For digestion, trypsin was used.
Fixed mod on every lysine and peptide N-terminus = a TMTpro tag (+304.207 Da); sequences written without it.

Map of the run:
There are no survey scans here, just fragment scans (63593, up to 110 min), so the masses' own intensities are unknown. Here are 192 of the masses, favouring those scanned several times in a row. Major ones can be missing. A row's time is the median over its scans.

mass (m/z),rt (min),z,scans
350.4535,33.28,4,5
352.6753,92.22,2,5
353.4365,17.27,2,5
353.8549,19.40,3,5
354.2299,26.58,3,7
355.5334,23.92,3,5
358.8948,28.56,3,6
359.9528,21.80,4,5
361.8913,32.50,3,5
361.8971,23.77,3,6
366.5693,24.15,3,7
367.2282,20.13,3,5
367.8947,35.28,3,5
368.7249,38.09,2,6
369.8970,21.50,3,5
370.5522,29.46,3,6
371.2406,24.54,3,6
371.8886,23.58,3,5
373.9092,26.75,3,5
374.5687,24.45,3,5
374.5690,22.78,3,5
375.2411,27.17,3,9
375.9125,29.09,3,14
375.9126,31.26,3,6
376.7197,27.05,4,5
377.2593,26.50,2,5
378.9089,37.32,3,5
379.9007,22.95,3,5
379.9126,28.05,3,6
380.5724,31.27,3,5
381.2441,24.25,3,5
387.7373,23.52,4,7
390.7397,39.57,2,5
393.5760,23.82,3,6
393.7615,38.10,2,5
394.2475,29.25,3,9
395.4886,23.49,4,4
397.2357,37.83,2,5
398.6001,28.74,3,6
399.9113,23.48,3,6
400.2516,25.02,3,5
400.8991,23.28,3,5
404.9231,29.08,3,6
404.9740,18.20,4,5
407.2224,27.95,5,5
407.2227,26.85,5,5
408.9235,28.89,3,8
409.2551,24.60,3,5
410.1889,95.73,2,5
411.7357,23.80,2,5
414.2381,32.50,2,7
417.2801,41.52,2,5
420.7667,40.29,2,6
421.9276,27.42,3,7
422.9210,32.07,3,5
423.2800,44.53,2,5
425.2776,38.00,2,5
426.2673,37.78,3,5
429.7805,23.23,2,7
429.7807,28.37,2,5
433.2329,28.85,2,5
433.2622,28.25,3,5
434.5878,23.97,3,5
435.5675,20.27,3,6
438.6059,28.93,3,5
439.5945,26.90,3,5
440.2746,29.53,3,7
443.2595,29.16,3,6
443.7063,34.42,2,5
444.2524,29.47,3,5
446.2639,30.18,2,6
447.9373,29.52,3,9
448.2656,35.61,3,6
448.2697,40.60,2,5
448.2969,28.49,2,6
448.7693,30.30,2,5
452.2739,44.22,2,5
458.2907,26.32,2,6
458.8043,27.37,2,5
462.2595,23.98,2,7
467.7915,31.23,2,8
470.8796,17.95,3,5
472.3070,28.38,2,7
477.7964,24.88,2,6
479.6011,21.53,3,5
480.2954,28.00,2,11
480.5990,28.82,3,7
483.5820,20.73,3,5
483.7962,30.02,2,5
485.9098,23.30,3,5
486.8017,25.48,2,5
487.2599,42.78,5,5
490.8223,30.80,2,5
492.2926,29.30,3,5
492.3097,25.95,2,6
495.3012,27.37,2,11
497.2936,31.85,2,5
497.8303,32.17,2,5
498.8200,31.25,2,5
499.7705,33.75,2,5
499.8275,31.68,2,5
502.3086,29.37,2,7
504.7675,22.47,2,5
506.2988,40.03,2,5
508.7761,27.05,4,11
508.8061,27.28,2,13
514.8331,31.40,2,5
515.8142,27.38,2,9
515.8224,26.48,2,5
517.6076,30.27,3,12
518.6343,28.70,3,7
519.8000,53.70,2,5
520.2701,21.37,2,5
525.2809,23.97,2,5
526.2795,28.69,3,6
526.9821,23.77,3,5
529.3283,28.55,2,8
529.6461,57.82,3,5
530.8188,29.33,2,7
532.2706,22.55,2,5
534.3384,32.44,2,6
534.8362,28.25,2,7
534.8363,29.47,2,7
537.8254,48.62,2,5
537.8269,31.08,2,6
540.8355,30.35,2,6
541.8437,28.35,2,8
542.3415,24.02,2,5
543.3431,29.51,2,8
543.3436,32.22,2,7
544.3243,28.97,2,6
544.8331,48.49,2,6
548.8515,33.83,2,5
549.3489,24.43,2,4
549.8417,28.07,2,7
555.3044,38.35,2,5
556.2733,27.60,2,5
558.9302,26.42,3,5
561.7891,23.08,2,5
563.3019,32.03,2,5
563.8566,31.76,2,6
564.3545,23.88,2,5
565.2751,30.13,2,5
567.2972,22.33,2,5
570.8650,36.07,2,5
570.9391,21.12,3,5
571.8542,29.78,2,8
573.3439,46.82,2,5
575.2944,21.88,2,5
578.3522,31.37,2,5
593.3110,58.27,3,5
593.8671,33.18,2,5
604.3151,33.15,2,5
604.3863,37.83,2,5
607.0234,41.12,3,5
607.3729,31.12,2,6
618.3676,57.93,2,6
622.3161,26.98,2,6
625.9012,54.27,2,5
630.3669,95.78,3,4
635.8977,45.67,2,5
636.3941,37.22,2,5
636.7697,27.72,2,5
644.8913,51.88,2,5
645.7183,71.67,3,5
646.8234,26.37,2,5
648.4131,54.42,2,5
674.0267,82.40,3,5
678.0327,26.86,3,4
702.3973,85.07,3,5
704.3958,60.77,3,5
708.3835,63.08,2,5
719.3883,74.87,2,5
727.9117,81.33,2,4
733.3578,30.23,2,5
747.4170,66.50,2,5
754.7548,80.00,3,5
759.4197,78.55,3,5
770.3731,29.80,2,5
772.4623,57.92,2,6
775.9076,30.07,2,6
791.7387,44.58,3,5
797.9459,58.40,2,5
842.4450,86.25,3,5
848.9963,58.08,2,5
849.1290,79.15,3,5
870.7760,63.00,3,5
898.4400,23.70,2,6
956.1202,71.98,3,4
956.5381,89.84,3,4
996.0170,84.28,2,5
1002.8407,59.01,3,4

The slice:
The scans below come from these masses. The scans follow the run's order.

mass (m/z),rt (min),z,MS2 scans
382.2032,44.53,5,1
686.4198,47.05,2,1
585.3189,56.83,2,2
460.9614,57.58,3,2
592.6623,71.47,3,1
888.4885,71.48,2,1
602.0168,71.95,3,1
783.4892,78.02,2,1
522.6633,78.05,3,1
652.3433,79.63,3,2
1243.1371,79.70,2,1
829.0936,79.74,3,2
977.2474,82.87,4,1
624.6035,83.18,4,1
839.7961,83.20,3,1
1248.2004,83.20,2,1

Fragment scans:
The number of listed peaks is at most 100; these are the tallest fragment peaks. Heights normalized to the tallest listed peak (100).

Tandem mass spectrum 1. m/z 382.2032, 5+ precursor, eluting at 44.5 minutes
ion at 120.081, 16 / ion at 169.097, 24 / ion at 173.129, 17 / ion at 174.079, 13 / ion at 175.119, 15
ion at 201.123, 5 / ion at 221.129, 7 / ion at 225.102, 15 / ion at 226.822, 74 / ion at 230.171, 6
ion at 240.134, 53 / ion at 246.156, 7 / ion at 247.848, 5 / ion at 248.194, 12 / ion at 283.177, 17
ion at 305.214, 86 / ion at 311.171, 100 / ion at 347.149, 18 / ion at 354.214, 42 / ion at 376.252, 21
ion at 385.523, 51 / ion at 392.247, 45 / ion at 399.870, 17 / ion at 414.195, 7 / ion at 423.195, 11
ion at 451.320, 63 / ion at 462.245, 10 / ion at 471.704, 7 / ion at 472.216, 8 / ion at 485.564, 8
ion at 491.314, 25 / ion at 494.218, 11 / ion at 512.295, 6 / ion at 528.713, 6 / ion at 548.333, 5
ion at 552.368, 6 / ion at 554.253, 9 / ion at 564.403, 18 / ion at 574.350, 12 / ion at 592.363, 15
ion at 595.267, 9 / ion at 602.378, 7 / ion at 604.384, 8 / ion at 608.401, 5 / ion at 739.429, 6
Assignments: none
Peptide candidates: unassigned

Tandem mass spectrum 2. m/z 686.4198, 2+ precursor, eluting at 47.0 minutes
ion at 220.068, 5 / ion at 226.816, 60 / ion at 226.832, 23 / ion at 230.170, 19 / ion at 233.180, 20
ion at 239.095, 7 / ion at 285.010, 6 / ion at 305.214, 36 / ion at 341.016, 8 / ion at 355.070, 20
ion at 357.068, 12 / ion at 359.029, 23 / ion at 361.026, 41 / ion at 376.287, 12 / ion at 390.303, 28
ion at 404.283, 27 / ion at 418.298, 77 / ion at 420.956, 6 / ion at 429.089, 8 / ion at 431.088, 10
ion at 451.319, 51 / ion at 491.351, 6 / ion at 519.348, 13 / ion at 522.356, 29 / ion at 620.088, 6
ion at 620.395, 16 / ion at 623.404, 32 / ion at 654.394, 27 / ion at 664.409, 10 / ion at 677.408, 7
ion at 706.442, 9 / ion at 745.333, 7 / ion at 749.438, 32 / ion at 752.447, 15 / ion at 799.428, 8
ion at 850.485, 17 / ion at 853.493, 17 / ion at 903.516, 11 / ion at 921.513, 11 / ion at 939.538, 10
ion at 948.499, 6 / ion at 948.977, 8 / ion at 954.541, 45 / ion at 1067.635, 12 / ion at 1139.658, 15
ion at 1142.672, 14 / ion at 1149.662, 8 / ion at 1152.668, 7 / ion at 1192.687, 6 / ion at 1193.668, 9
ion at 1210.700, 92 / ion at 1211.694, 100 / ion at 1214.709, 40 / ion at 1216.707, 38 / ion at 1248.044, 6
Assignments:
451.319	y1
522.356	y2
623.404	y3
752.447	y4
853.493	y5
954.541	y6
418.298	b1
519.348	b2
620.395	b3
749.438	b4
850.485	b5
921.513	b6
903.516	b6-H2O
390.303	a1
491.351	a2
677.408	precursor-H2O^2+
305.214	whole tag
Peptide candidates:
* ITTQ(deam)TAK | 99%

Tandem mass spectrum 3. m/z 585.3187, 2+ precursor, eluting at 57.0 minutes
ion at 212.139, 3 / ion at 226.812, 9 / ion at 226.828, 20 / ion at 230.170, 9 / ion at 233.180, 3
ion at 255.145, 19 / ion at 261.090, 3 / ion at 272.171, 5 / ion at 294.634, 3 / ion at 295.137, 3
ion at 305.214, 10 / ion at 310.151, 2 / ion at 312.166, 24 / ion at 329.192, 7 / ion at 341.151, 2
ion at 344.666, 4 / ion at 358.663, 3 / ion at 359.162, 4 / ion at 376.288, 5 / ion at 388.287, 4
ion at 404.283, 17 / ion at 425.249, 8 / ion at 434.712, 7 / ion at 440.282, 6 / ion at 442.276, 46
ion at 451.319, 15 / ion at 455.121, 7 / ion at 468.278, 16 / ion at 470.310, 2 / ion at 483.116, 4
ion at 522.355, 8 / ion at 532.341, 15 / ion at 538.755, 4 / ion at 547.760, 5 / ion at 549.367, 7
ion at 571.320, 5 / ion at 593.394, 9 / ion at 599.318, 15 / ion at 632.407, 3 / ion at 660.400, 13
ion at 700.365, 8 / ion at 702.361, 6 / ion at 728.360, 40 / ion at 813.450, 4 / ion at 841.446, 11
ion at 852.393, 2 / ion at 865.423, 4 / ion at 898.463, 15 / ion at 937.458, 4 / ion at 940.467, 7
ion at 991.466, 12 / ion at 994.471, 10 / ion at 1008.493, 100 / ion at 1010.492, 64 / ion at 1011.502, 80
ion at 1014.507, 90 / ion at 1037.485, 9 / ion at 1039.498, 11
Assignments:
272.171	y2
329.192	y3
442.276	y4
571.320	y5
702.361	y6
468.278	b1
599.318	b2
728.360	b3
841.446	b4
898.463	b5
255.145	y2-NH3
312.166	y3-NH3
425.249	y4-NH3
440.282	a1
700.365	a3
813.450	a4
305.214	whole tag
Peptide candidates:
* YMELGPR | 99%

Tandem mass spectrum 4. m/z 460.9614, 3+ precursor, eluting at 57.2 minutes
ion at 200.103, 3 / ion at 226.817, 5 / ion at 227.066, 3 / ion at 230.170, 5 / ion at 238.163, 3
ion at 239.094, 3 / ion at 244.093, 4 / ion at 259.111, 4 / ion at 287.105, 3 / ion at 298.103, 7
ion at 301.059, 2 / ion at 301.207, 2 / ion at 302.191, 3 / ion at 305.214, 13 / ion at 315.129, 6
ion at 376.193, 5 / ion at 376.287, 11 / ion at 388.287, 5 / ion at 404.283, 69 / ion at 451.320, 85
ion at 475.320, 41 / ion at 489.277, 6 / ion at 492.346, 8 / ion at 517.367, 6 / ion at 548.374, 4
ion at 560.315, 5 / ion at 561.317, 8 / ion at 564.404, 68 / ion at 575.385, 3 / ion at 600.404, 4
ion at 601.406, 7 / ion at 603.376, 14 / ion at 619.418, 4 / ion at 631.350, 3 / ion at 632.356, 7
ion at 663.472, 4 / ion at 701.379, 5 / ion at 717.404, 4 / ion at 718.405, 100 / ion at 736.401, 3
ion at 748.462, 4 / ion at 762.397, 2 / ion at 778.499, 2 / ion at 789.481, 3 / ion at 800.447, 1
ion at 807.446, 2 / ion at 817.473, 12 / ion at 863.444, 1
Assignments:
451.320	y1
564.404	y2
663.472	y3
778.499	y4
404.283	b1
475.320	b2
603.376	b3
718.405	b4
817.473	b5
701.379	b4-NH3
800.447	b5-NH3
376.287	a1
575.385	a3
789.481	a5
200.103	AQ internal
244.093	QD internal
315.129	AQD internal
305.214	whole tag
Peptide candidates:
* VAQDVIK | 99%
Another precursor seems to contribute: VLTEAAINSR (3+), giving y3 376.193, y4 489.277, b2 517.367, y5 560.315, y6 631.350

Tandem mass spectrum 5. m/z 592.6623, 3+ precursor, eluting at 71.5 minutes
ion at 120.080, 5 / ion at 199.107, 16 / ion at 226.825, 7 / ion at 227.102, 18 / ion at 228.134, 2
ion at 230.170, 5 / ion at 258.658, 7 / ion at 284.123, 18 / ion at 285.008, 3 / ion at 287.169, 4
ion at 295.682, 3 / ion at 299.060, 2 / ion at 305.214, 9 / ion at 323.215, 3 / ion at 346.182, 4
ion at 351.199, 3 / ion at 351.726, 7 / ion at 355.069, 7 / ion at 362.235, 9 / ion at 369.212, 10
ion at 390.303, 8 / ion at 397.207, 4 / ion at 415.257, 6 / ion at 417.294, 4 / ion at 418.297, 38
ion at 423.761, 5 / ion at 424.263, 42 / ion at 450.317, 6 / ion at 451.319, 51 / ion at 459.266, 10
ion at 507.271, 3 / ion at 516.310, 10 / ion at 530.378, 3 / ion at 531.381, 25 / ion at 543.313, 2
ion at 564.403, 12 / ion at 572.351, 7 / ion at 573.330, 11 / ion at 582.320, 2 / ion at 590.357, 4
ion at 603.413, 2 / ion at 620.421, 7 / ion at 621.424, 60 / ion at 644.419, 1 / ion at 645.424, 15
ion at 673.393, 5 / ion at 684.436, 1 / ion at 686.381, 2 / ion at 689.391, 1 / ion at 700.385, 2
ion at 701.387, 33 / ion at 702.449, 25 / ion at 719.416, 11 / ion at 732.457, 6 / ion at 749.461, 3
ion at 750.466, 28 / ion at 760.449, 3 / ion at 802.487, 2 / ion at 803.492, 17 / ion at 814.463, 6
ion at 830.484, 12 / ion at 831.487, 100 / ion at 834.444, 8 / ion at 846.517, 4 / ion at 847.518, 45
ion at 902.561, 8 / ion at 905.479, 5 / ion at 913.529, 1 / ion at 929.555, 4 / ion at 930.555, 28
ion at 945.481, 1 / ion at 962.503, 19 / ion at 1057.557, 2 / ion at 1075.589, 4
Assignments:
346.182	y3
459.266	y4
572.351	y5
719.416	y6
834.444	y7
905.479	y8
962.503	y9
1075.589	y10
362.235	b1
516.310	b3
573.330	b4
701.387	b5
1057.557	b9
945.481	y9-NH3
673.393	a5
120.080	Imm-F
305.214	whole tag
Peptide candidates:
* GPGGQIGADFIINGR | 99%

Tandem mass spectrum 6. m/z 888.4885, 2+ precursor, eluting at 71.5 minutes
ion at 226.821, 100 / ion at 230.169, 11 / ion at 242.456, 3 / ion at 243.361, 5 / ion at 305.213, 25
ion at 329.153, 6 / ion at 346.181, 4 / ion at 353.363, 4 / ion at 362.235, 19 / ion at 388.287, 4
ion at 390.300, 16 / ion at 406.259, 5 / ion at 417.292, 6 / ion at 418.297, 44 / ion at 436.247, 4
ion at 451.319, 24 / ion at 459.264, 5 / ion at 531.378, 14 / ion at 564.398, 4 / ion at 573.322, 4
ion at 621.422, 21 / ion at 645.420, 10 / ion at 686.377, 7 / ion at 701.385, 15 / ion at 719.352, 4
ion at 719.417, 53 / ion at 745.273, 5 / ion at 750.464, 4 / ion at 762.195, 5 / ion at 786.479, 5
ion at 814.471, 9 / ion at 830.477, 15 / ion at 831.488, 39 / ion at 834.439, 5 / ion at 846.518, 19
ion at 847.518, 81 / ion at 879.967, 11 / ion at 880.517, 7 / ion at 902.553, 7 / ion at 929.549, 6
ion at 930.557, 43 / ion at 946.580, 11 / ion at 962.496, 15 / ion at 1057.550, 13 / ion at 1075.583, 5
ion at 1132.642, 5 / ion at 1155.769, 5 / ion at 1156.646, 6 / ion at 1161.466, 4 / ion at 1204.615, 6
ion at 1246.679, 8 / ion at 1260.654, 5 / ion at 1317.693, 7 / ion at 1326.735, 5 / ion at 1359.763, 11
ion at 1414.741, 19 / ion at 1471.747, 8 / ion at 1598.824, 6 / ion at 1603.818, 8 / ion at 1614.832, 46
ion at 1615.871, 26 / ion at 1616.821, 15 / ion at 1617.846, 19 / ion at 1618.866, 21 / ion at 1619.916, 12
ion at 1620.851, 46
The same neutral mass as scan 5, at another charge and at about the same time. Shared peaks include that scan's b5, b9, y3, y4, y6, y7, y9 and y10.
Assignments:
346.181	y3
459.264	y4
719.417	y6
834.439	y7
962.496	y9
1075.583	y10
1260.654	y12
1414.741	y14
362.235	b1
573.322	b4
701.385	b5
814.471	b6
1057.550	b9
1204.615	b10
1317.693	b11
329.153	y3-NH3
786.479	a6
879.967	precursor-NH3^2+
305.213	whole tag
Peptide candidates:
* GPGGQIGADFIINGR | 99%

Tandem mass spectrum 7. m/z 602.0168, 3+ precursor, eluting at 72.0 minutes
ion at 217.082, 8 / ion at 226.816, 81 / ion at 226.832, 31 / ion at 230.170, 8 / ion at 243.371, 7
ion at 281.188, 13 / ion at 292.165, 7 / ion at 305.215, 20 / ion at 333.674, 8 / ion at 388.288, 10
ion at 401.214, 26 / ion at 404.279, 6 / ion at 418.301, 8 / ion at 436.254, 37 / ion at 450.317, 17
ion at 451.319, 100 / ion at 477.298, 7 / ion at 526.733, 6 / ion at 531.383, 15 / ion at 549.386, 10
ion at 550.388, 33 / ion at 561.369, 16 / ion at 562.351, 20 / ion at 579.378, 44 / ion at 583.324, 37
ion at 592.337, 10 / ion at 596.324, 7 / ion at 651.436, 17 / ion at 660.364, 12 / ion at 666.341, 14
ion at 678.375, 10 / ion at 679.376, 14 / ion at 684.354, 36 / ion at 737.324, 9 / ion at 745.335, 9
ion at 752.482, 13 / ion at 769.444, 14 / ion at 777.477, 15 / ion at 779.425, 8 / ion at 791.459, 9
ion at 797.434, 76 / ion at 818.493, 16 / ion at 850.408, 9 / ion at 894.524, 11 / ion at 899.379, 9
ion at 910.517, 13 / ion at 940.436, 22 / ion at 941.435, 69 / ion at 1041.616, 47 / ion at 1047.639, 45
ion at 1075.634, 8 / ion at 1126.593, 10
Assignments:
451.319	y1
579.378	y2
894.524	y5
684.354	b3
797.434	b4
910.517	b5
1126.593	b7
561.369	y2-H2O
562.351	y2-NH3
666.341	b3-H2O
779.425	b4-H2O
769.444	a4
305.215	whole tag
Peptide candidates:
* YDTLITDVQK | 99%

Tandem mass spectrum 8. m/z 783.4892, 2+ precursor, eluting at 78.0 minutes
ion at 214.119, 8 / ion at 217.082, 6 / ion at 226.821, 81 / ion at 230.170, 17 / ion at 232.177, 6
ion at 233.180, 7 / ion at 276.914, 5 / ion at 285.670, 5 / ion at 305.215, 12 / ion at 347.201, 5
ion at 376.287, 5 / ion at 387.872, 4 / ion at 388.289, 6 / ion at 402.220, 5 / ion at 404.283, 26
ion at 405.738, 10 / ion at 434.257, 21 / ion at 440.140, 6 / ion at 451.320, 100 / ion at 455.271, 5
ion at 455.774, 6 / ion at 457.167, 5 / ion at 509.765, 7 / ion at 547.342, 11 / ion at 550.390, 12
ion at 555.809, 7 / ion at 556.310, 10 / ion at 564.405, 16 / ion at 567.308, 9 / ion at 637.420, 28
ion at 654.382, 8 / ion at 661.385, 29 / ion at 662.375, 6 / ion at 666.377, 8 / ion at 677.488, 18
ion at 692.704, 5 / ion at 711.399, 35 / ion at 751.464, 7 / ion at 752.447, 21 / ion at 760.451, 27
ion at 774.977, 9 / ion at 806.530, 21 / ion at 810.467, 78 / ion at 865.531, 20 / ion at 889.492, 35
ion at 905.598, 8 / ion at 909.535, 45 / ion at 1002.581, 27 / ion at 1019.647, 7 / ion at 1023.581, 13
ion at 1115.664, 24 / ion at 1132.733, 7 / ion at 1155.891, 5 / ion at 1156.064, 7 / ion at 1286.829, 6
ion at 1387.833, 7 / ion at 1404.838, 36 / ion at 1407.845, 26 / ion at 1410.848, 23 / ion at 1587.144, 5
Assignments:
451.320	y1
564.405	y2
677.488	y3
806.530	y4
905.598	y5
1019.647	y6
1132.733	y7
434.257	b1
547.342	b2
661.385	b3
760.451	b4
889.492	b5
1002.581	b6
1115.664	b7
774.977	precursor-NH3^2+
305.215	whole tag
Peptide candidates:
* ELNVELLK | 99%

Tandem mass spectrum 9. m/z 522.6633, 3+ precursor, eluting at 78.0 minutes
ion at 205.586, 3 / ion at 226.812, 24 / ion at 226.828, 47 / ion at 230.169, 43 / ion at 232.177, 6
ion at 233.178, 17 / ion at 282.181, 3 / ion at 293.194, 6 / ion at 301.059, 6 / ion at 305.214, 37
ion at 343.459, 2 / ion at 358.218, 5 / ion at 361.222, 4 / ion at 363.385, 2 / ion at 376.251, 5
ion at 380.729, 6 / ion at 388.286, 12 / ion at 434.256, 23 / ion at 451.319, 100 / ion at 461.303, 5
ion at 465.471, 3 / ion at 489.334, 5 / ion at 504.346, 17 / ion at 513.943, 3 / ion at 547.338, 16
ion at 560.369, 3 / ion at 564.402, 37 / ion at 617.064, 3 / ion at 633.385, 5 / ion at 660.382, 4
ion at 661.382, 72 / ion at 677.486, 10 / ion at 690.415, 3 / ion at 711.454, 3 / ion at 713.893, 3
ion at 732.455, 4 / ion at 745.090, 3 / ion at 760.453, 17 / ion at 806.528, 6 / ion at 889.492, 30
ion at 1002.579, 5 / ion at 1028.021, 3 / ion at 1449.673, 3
The same neutral mass as scan 8, at another charge and at about the same time. Shared peaks include that scan's b3, b4, b5, b6, y1, y2, y3 and y4.
Assignments:
451.319	y1
564.402	y2
677.486	y3
806.528	y4
434.256	b1
547.338	b2
661.382	b3
760.453	b4
889.492	b5
1002.579	b6
633.385	a3
732.455	a4
305.214	whole tag
Peptide candidates:
* ELNVELLK | 99%

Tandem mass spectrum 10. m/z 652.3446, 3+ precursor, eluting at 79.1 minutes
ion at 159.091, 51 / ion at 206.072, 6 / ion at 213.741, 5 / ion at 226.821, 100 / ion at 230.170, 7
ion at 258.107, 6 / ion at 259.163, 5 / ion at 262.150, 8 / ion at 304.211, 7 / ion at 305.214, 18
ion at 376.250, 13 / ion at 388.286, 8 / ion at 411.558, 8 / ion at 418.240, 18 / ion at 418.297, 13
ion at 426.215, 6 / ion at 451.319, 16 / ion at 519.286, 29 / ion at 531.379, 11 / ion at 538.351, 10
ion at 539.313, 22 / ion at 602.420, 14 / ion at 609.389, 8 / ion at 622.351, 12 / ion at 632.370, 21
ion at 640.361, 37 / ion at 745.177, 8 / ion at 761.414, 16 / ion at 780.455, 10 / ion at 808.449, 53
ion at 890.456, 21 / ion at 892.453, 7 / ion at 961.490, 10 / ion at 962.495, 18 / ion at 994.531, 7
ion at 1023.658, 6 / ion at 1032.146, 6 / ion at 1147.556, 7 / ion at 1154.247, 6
Assignments:
262.150	y2
418.240	y4
519.286	y5
632.370	y6
761.414	y7
890.456	y8
961.490	y9
376.250	b1
539.313	b2
640.361	b3
808.449	b5
994.531	b6
622.351	b3-H2O
780.455	a5
426.215	PAWA internal
159.091	Imm-W
305.214	whole tag
Peptide candidates:
* AYTPAWAEQ(deam)ITGVSR | 99%

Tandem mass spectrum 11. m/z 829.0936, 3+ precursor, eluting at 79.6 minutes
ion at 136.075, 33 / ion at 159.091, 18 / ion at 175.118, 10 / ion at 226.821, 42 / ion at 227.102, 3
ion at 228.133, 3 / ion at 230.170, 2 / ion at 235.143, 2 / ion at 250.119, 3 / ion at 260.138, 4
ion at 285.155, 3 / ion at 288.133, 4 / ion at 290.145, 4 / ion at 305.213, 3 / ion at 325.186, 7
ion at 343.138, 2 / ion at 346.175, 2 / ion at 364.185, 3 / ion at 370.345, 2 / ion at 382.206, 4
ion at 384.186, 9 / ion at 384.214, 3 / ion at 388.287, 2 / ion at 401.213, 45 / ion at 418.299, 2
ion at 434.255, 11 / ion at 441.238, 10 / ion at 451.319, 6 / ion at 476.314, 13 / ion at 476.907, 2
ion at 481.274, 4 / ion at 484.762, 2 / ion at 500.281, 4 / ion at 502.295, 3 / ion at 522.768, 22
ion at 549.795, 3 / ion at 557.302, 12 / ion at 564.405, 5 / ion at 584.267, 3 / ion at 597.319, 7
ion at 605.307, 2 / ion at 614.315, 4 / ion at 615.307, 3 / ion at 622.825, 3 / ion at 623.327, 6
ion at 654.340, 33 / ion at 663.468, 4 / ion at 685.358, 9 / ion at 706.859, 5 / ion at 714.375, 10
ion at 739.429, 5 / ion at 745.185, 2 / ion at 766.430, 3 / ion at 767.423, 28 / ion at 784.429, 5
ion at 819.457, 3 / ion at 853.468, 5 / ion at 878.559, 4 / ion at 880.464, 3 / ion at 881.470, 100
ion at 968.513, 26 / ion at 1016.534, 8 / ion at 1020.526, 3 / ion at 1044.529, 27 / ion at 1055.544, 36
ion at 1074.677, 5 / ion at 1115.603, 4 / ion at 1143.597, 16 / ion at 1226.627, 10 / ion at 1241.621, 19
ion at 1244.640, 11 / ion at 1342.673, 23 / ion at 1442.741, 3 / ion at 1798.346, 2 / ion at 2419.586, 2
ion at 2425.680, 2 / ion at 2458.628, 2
Assignments:
175.118	y1
401.213	y3
500.281	y4
557.302	y5
685.358	y6
784.429	y7
968.513	y9
484.762	y9^2+
1055.544	y10
1241.621	y11
1342.673	y12
434.255	b1
597.319	b2
654.340	b3
767.423	b4
881.470	b5
1044.529	b6
1143.597	b7
1244.640	b8
384.186	y3-NH3
1226.627	b8-H2O
739.429	a4
853.468	a5
1016.534	a6
1115.603	a7
227.102	PE internal
228.133	LN internal
260.138	TW-CO internal
285.155	GLN internal
288.133	TW internal
325.186	PVQ internal
346.175	YVT-H2O internal
364.185	YVT internal
382.206	PVQG internal
481.274	PVQGV internal
136.075	Imm-Y
159.091	Imm-W
305.213	whole tag
Peptide candidates:
* EYGLNYVTWSSPVQGVPER | 99%

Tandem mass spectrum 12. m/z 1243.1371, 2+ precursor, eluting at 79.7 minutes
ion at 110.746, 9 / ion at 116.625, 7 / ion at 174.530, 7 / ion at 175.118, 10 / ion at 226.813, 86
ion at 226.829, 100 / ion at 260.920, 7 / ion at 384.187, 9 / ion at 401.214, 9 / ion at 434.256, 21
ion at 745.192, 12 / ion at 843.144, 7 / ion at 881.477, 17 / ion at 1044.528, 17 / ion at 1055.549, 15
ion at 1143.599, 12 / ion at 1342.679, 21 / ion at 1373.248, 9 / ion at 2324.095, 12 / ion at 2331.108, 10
The same neutral mass as scan 11, at another charge and at about the same time. Recurring here: scan 11's b1, b5, b6, b7, y1, y3, y10 and y12.
Assignments:
175.118	y1
401.214	y3
1055.549	y10
1342.679	y12
434.256	b1
881.477	b5
1044.528	b6
1143.599	b7
384.187	y3-NH3
Peptide candidates:
* EYGLNYVTWSSPVQGVPER | 90%

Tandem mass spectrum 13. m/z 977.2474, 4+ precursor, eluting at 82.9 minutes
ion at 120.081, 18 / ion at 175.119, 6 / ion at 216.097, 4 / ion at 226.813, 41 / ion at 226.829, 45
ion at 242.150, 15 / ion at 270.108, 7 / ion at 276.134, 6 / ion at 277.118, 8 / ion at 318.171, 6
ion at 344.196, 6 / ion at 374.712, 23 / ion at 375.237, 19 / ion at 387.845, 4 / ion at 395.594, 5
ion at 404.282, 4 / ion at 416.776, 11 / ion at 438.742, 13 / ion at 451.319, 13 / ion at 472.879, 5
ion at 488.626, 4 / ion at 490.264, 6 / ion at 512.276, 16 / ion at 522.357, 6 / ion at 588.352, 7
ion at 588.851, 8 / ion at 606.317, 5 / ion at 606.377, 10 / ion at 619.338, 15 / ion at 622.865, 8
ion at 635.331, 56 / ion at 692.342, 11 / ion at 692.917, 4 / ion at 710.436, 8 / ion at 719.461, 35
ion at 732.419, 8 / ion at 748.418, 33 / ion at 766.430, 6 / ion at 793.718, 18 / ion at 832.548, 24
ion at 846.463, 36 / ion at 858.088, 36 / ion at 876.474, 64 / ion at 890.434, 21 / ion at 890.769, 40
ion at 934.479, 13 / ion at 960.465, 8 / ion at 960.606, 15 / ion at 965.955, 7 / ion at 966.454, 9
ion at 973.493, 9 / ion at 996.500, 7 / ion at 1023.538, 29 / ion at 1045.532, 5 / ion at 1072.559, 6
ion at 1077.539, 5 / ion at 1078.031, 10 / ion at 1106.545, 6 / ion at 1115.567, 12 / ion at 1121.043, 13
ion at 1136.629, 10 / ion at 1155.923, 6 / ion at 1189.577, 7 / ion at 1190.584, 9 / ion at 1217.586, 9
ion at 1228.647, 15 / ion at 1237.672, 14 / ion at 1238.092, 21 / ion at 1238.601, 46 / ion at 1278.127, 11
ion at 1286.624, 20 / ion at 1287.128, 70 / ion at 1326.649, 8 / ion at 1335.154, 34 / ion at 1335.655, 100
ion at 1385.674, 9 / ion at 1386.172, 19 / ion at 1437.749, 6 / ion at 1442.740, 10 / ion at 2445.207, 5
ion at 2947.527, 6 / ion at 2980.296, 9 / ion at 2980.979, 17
Assignments:
175.119	y1
375.237	y3
490.264	y4
973.493	y9
1072.559	y10
1077.539	y18^2+
1121.043	y19^2+
1189.577	y20^2+
1238.092	y21^2+
1286.624	y22^2+
858.088	y22^3+
1335.154	y23^2+
890.434	y23^3+
1385.674	y24^2+
635.331	b3
748.418	b4
876.474	b5
1023.538	b6
1136.629	b7
1237.672	b8
606.317	y11-NH3^2+
1278.127	y22-NH3^2+
1326.649	y23-NH3^2+
120.081	Imm-F
890.769	y23^3+ iso1
1238.601	y21^2+ iso1
1335.655	y23^2+ iso1
1386.172	y24^2+ iso1
Peptide candidates:
* NSEIQFLTPPPHSYYEMIPERVPGVTEDISR | 99%

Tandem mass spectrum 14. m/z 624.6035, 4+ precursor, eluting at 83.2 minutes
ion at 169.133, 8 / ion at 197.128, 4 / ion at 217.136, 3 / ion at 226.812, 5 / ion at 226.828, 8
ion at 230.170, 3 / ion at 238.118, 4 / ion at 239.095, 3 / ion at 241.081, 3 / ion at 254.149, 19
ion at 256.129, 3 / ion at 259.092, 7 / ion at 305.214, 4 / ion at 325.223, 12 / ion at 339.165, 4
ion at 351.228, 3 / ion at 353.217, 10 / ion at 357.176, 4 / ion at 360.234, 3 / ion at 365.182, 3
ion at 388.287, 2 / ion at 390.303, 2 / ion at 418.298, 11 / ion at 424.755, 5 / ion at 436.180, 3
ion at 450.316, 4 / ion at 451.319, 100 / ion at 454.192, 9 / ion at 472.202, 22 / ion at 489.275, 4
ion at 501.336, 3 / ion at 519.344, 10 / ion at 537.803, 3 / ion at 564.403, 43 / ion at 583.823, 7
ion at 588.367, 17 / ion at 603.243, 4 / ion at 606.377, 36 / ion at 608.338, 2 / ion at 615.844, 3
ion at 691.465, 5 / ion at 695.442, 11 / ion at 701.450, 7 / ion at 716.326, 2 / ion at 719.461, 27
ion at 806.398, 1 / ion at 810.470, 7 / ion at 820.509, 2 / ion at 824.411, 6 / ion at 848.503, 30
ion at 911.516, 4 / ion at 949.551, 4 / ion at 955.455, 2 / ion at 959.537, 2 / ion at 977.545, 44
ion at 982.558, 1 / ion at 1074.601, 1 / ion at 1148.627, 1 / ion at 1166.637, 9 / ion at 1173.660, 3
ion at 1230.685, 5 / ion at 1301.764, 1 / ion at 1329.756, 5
Assignments:
451.319	y1
564.403	y2
695.442	y3
810.470	y4
911.516	y5
982.558	y6
1166.637	y8
583.823	y8^2+
418.298	b1
519.344	b2
606.377	b3
719.461	b4
848.503	b5
977.545	b6
1074.601	b7
1173.660	b8
1230.685	b9
1329.756	b10
1148.627	y8-H2O
501.336	b2-H2O
588.367	b3-H2O
701.450	b4-H2O
959.537	b6-H2O
390.303	a1
691.465	a4
820.509	a5
949.551	a6
1301.764	a10
169.133	PV-CO internal
197.128	PV internal
238.118	PSA-H2O internal
241.081	EE-H2O internal
254.149	PVG internal
256.129	PSA internal
259.092	EE internal
353.217	PVGV internal
357.176	PSAT internal
472.202	PSATD internal
603.243	PSATDM internal
305.214	whole tag
Peptide candidates:
* LTSIEEPVGVPSATDMIK | 99%

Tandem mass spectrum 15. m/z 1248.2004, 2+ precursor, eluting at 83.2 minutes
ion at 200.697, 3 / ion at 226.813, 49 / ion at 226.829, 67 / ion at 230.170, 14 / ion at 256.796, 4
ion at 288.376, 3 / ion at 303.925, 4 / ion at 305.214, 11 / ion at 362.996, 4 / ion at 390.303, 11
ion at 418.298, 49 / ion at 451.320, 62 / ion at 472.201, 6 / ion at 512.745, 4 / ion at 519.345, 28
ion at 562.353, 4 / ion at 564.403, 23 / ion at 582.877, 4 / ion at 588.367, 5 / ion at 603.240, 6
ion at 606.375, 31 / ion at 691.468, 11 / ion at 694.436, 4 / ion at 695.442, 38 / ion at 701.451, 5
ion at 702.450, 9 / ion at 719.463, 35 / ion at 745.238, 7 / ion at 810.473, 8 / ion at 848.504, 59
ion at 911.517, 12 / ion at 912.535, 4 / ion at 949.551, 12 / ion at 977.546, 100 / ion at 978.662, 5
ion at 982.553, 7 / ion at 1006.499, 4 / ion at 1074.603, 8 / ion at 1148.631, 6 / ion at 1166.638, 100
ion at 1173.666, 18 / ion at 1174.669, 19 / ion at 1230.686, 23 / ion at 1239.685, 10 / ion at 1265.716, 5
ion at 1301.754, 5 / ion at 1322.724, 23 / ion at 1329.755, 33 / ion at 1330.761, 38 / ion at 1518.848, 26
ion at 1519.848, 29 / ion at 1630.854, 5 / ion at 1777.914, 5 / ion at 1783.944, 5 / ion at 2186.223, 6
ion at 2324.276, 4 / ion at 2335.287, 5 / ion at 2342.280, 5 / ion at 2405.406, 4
Same neutral mass as scan 14, at another charge and at about the same time. Shared peaks include scan 14's b10, y1, y2, y3, y4, y5, y6 and y8.
Assignments:
451.320	y1
564.403	y2
695.442	y3
810.473	y4
911.517	y5
982.553	y6
1166.638	y8
1265.716	y9
1322.724	y10
1518.848	y12
418.298	b1
519.345	b2
606.375	b3
719.463	b4
848.504	b5
977.546	b6
1074.603	b7
1173.666	b8
1230.686	b9
1329.755	b10
1148.631	y8-H2O
1630.854	y13-NH3
588.367	b3-H2O
701.451	b4-H2O
390.303	a1
691.468	a4
949.551	a6
1301.754	a10
1239.685	precursor-NH3^2+
472.201	PSATD internal
603.240	PSATDM internal
305.214	whole tag
1174.669	b8 iso1
1330.761	b10 iso1
1519.848	y12 iso1
Peptide candidates:
* LTSIEEPVGVPSATDMIK | 99%

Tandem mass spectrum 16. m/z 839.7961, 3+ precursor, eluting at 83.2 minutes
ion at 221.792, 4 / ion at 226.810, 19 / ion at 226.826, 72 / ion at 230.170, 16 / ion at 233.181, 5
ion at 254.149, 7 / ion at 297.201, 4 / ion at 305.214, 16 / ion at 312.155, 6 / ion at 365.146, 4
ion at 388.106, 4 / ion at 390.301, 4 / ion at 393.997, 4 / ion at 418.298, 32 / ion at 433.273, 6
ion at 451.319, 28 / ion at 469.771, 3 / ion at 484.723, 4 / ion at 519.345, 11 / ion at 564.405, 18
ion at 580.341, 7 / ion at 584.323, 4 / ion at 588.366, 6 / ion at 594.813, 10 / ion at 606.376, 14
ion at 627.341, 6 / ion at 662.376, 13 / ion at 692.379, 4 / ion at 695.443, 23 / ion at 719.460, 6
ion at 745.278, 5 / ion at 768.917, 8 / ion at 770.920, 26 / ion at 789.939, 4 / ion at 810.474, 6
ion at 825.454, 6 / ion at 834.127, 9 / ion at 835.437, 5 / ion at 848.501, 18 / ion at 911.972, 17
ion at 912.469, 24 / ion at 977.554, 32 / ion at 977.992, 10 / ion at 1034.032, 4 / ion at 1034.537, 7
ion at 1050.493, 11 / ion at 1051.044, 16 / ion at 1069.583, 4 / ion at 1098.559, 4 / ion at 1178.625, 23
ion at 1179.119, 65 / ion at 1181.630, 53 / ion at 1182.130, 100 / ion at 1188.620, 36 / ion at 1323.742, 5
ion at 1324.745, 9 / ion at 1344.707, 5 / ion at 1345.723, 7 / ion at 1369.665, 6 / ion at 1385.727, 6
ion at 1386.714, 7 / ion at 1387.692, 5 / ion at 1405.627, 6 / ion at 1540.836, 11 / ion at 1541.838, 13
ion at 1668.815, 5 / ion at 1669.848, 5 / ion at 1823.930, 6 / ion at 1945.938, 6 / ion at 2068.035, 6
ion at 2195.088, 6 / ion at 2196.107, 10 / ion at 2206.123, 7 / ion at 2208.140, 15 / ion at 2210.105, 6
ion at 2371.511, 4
Assignments: none
Peptide candidates: unidentified

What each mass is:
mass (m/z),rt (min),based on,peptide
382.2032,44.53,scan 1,unlabelled
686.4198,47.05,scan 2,ITTQ(deam)TAK
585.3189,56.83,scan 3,YMELGPR
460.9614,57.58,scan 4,VAQDVIK
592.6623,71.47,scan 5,GPGGQIGADFIINGR
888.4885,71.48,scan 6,GPGGQIGADFIINGR
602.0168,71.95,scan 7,YDTLITDVQK
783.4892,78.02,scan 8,ELNVELLK
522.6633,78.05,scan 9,ELNVELLK
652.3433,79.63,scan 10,AYTPAWAEQ(deam)ITGVSR
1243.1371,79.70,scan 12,EYGLNYVTWSSPVQGVPER
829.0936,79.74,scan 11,EYGLNYVTWSSPVQGVPER
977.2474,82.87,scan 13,NSEIQFLTPPPHSYYEMIPERVPGVTEDISR
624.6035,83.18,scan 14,LTSIEEPVGVPSATDMIK
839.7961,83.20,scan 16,unlabelled
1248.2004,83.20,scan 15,LTSIEEPVGVPSATDMIK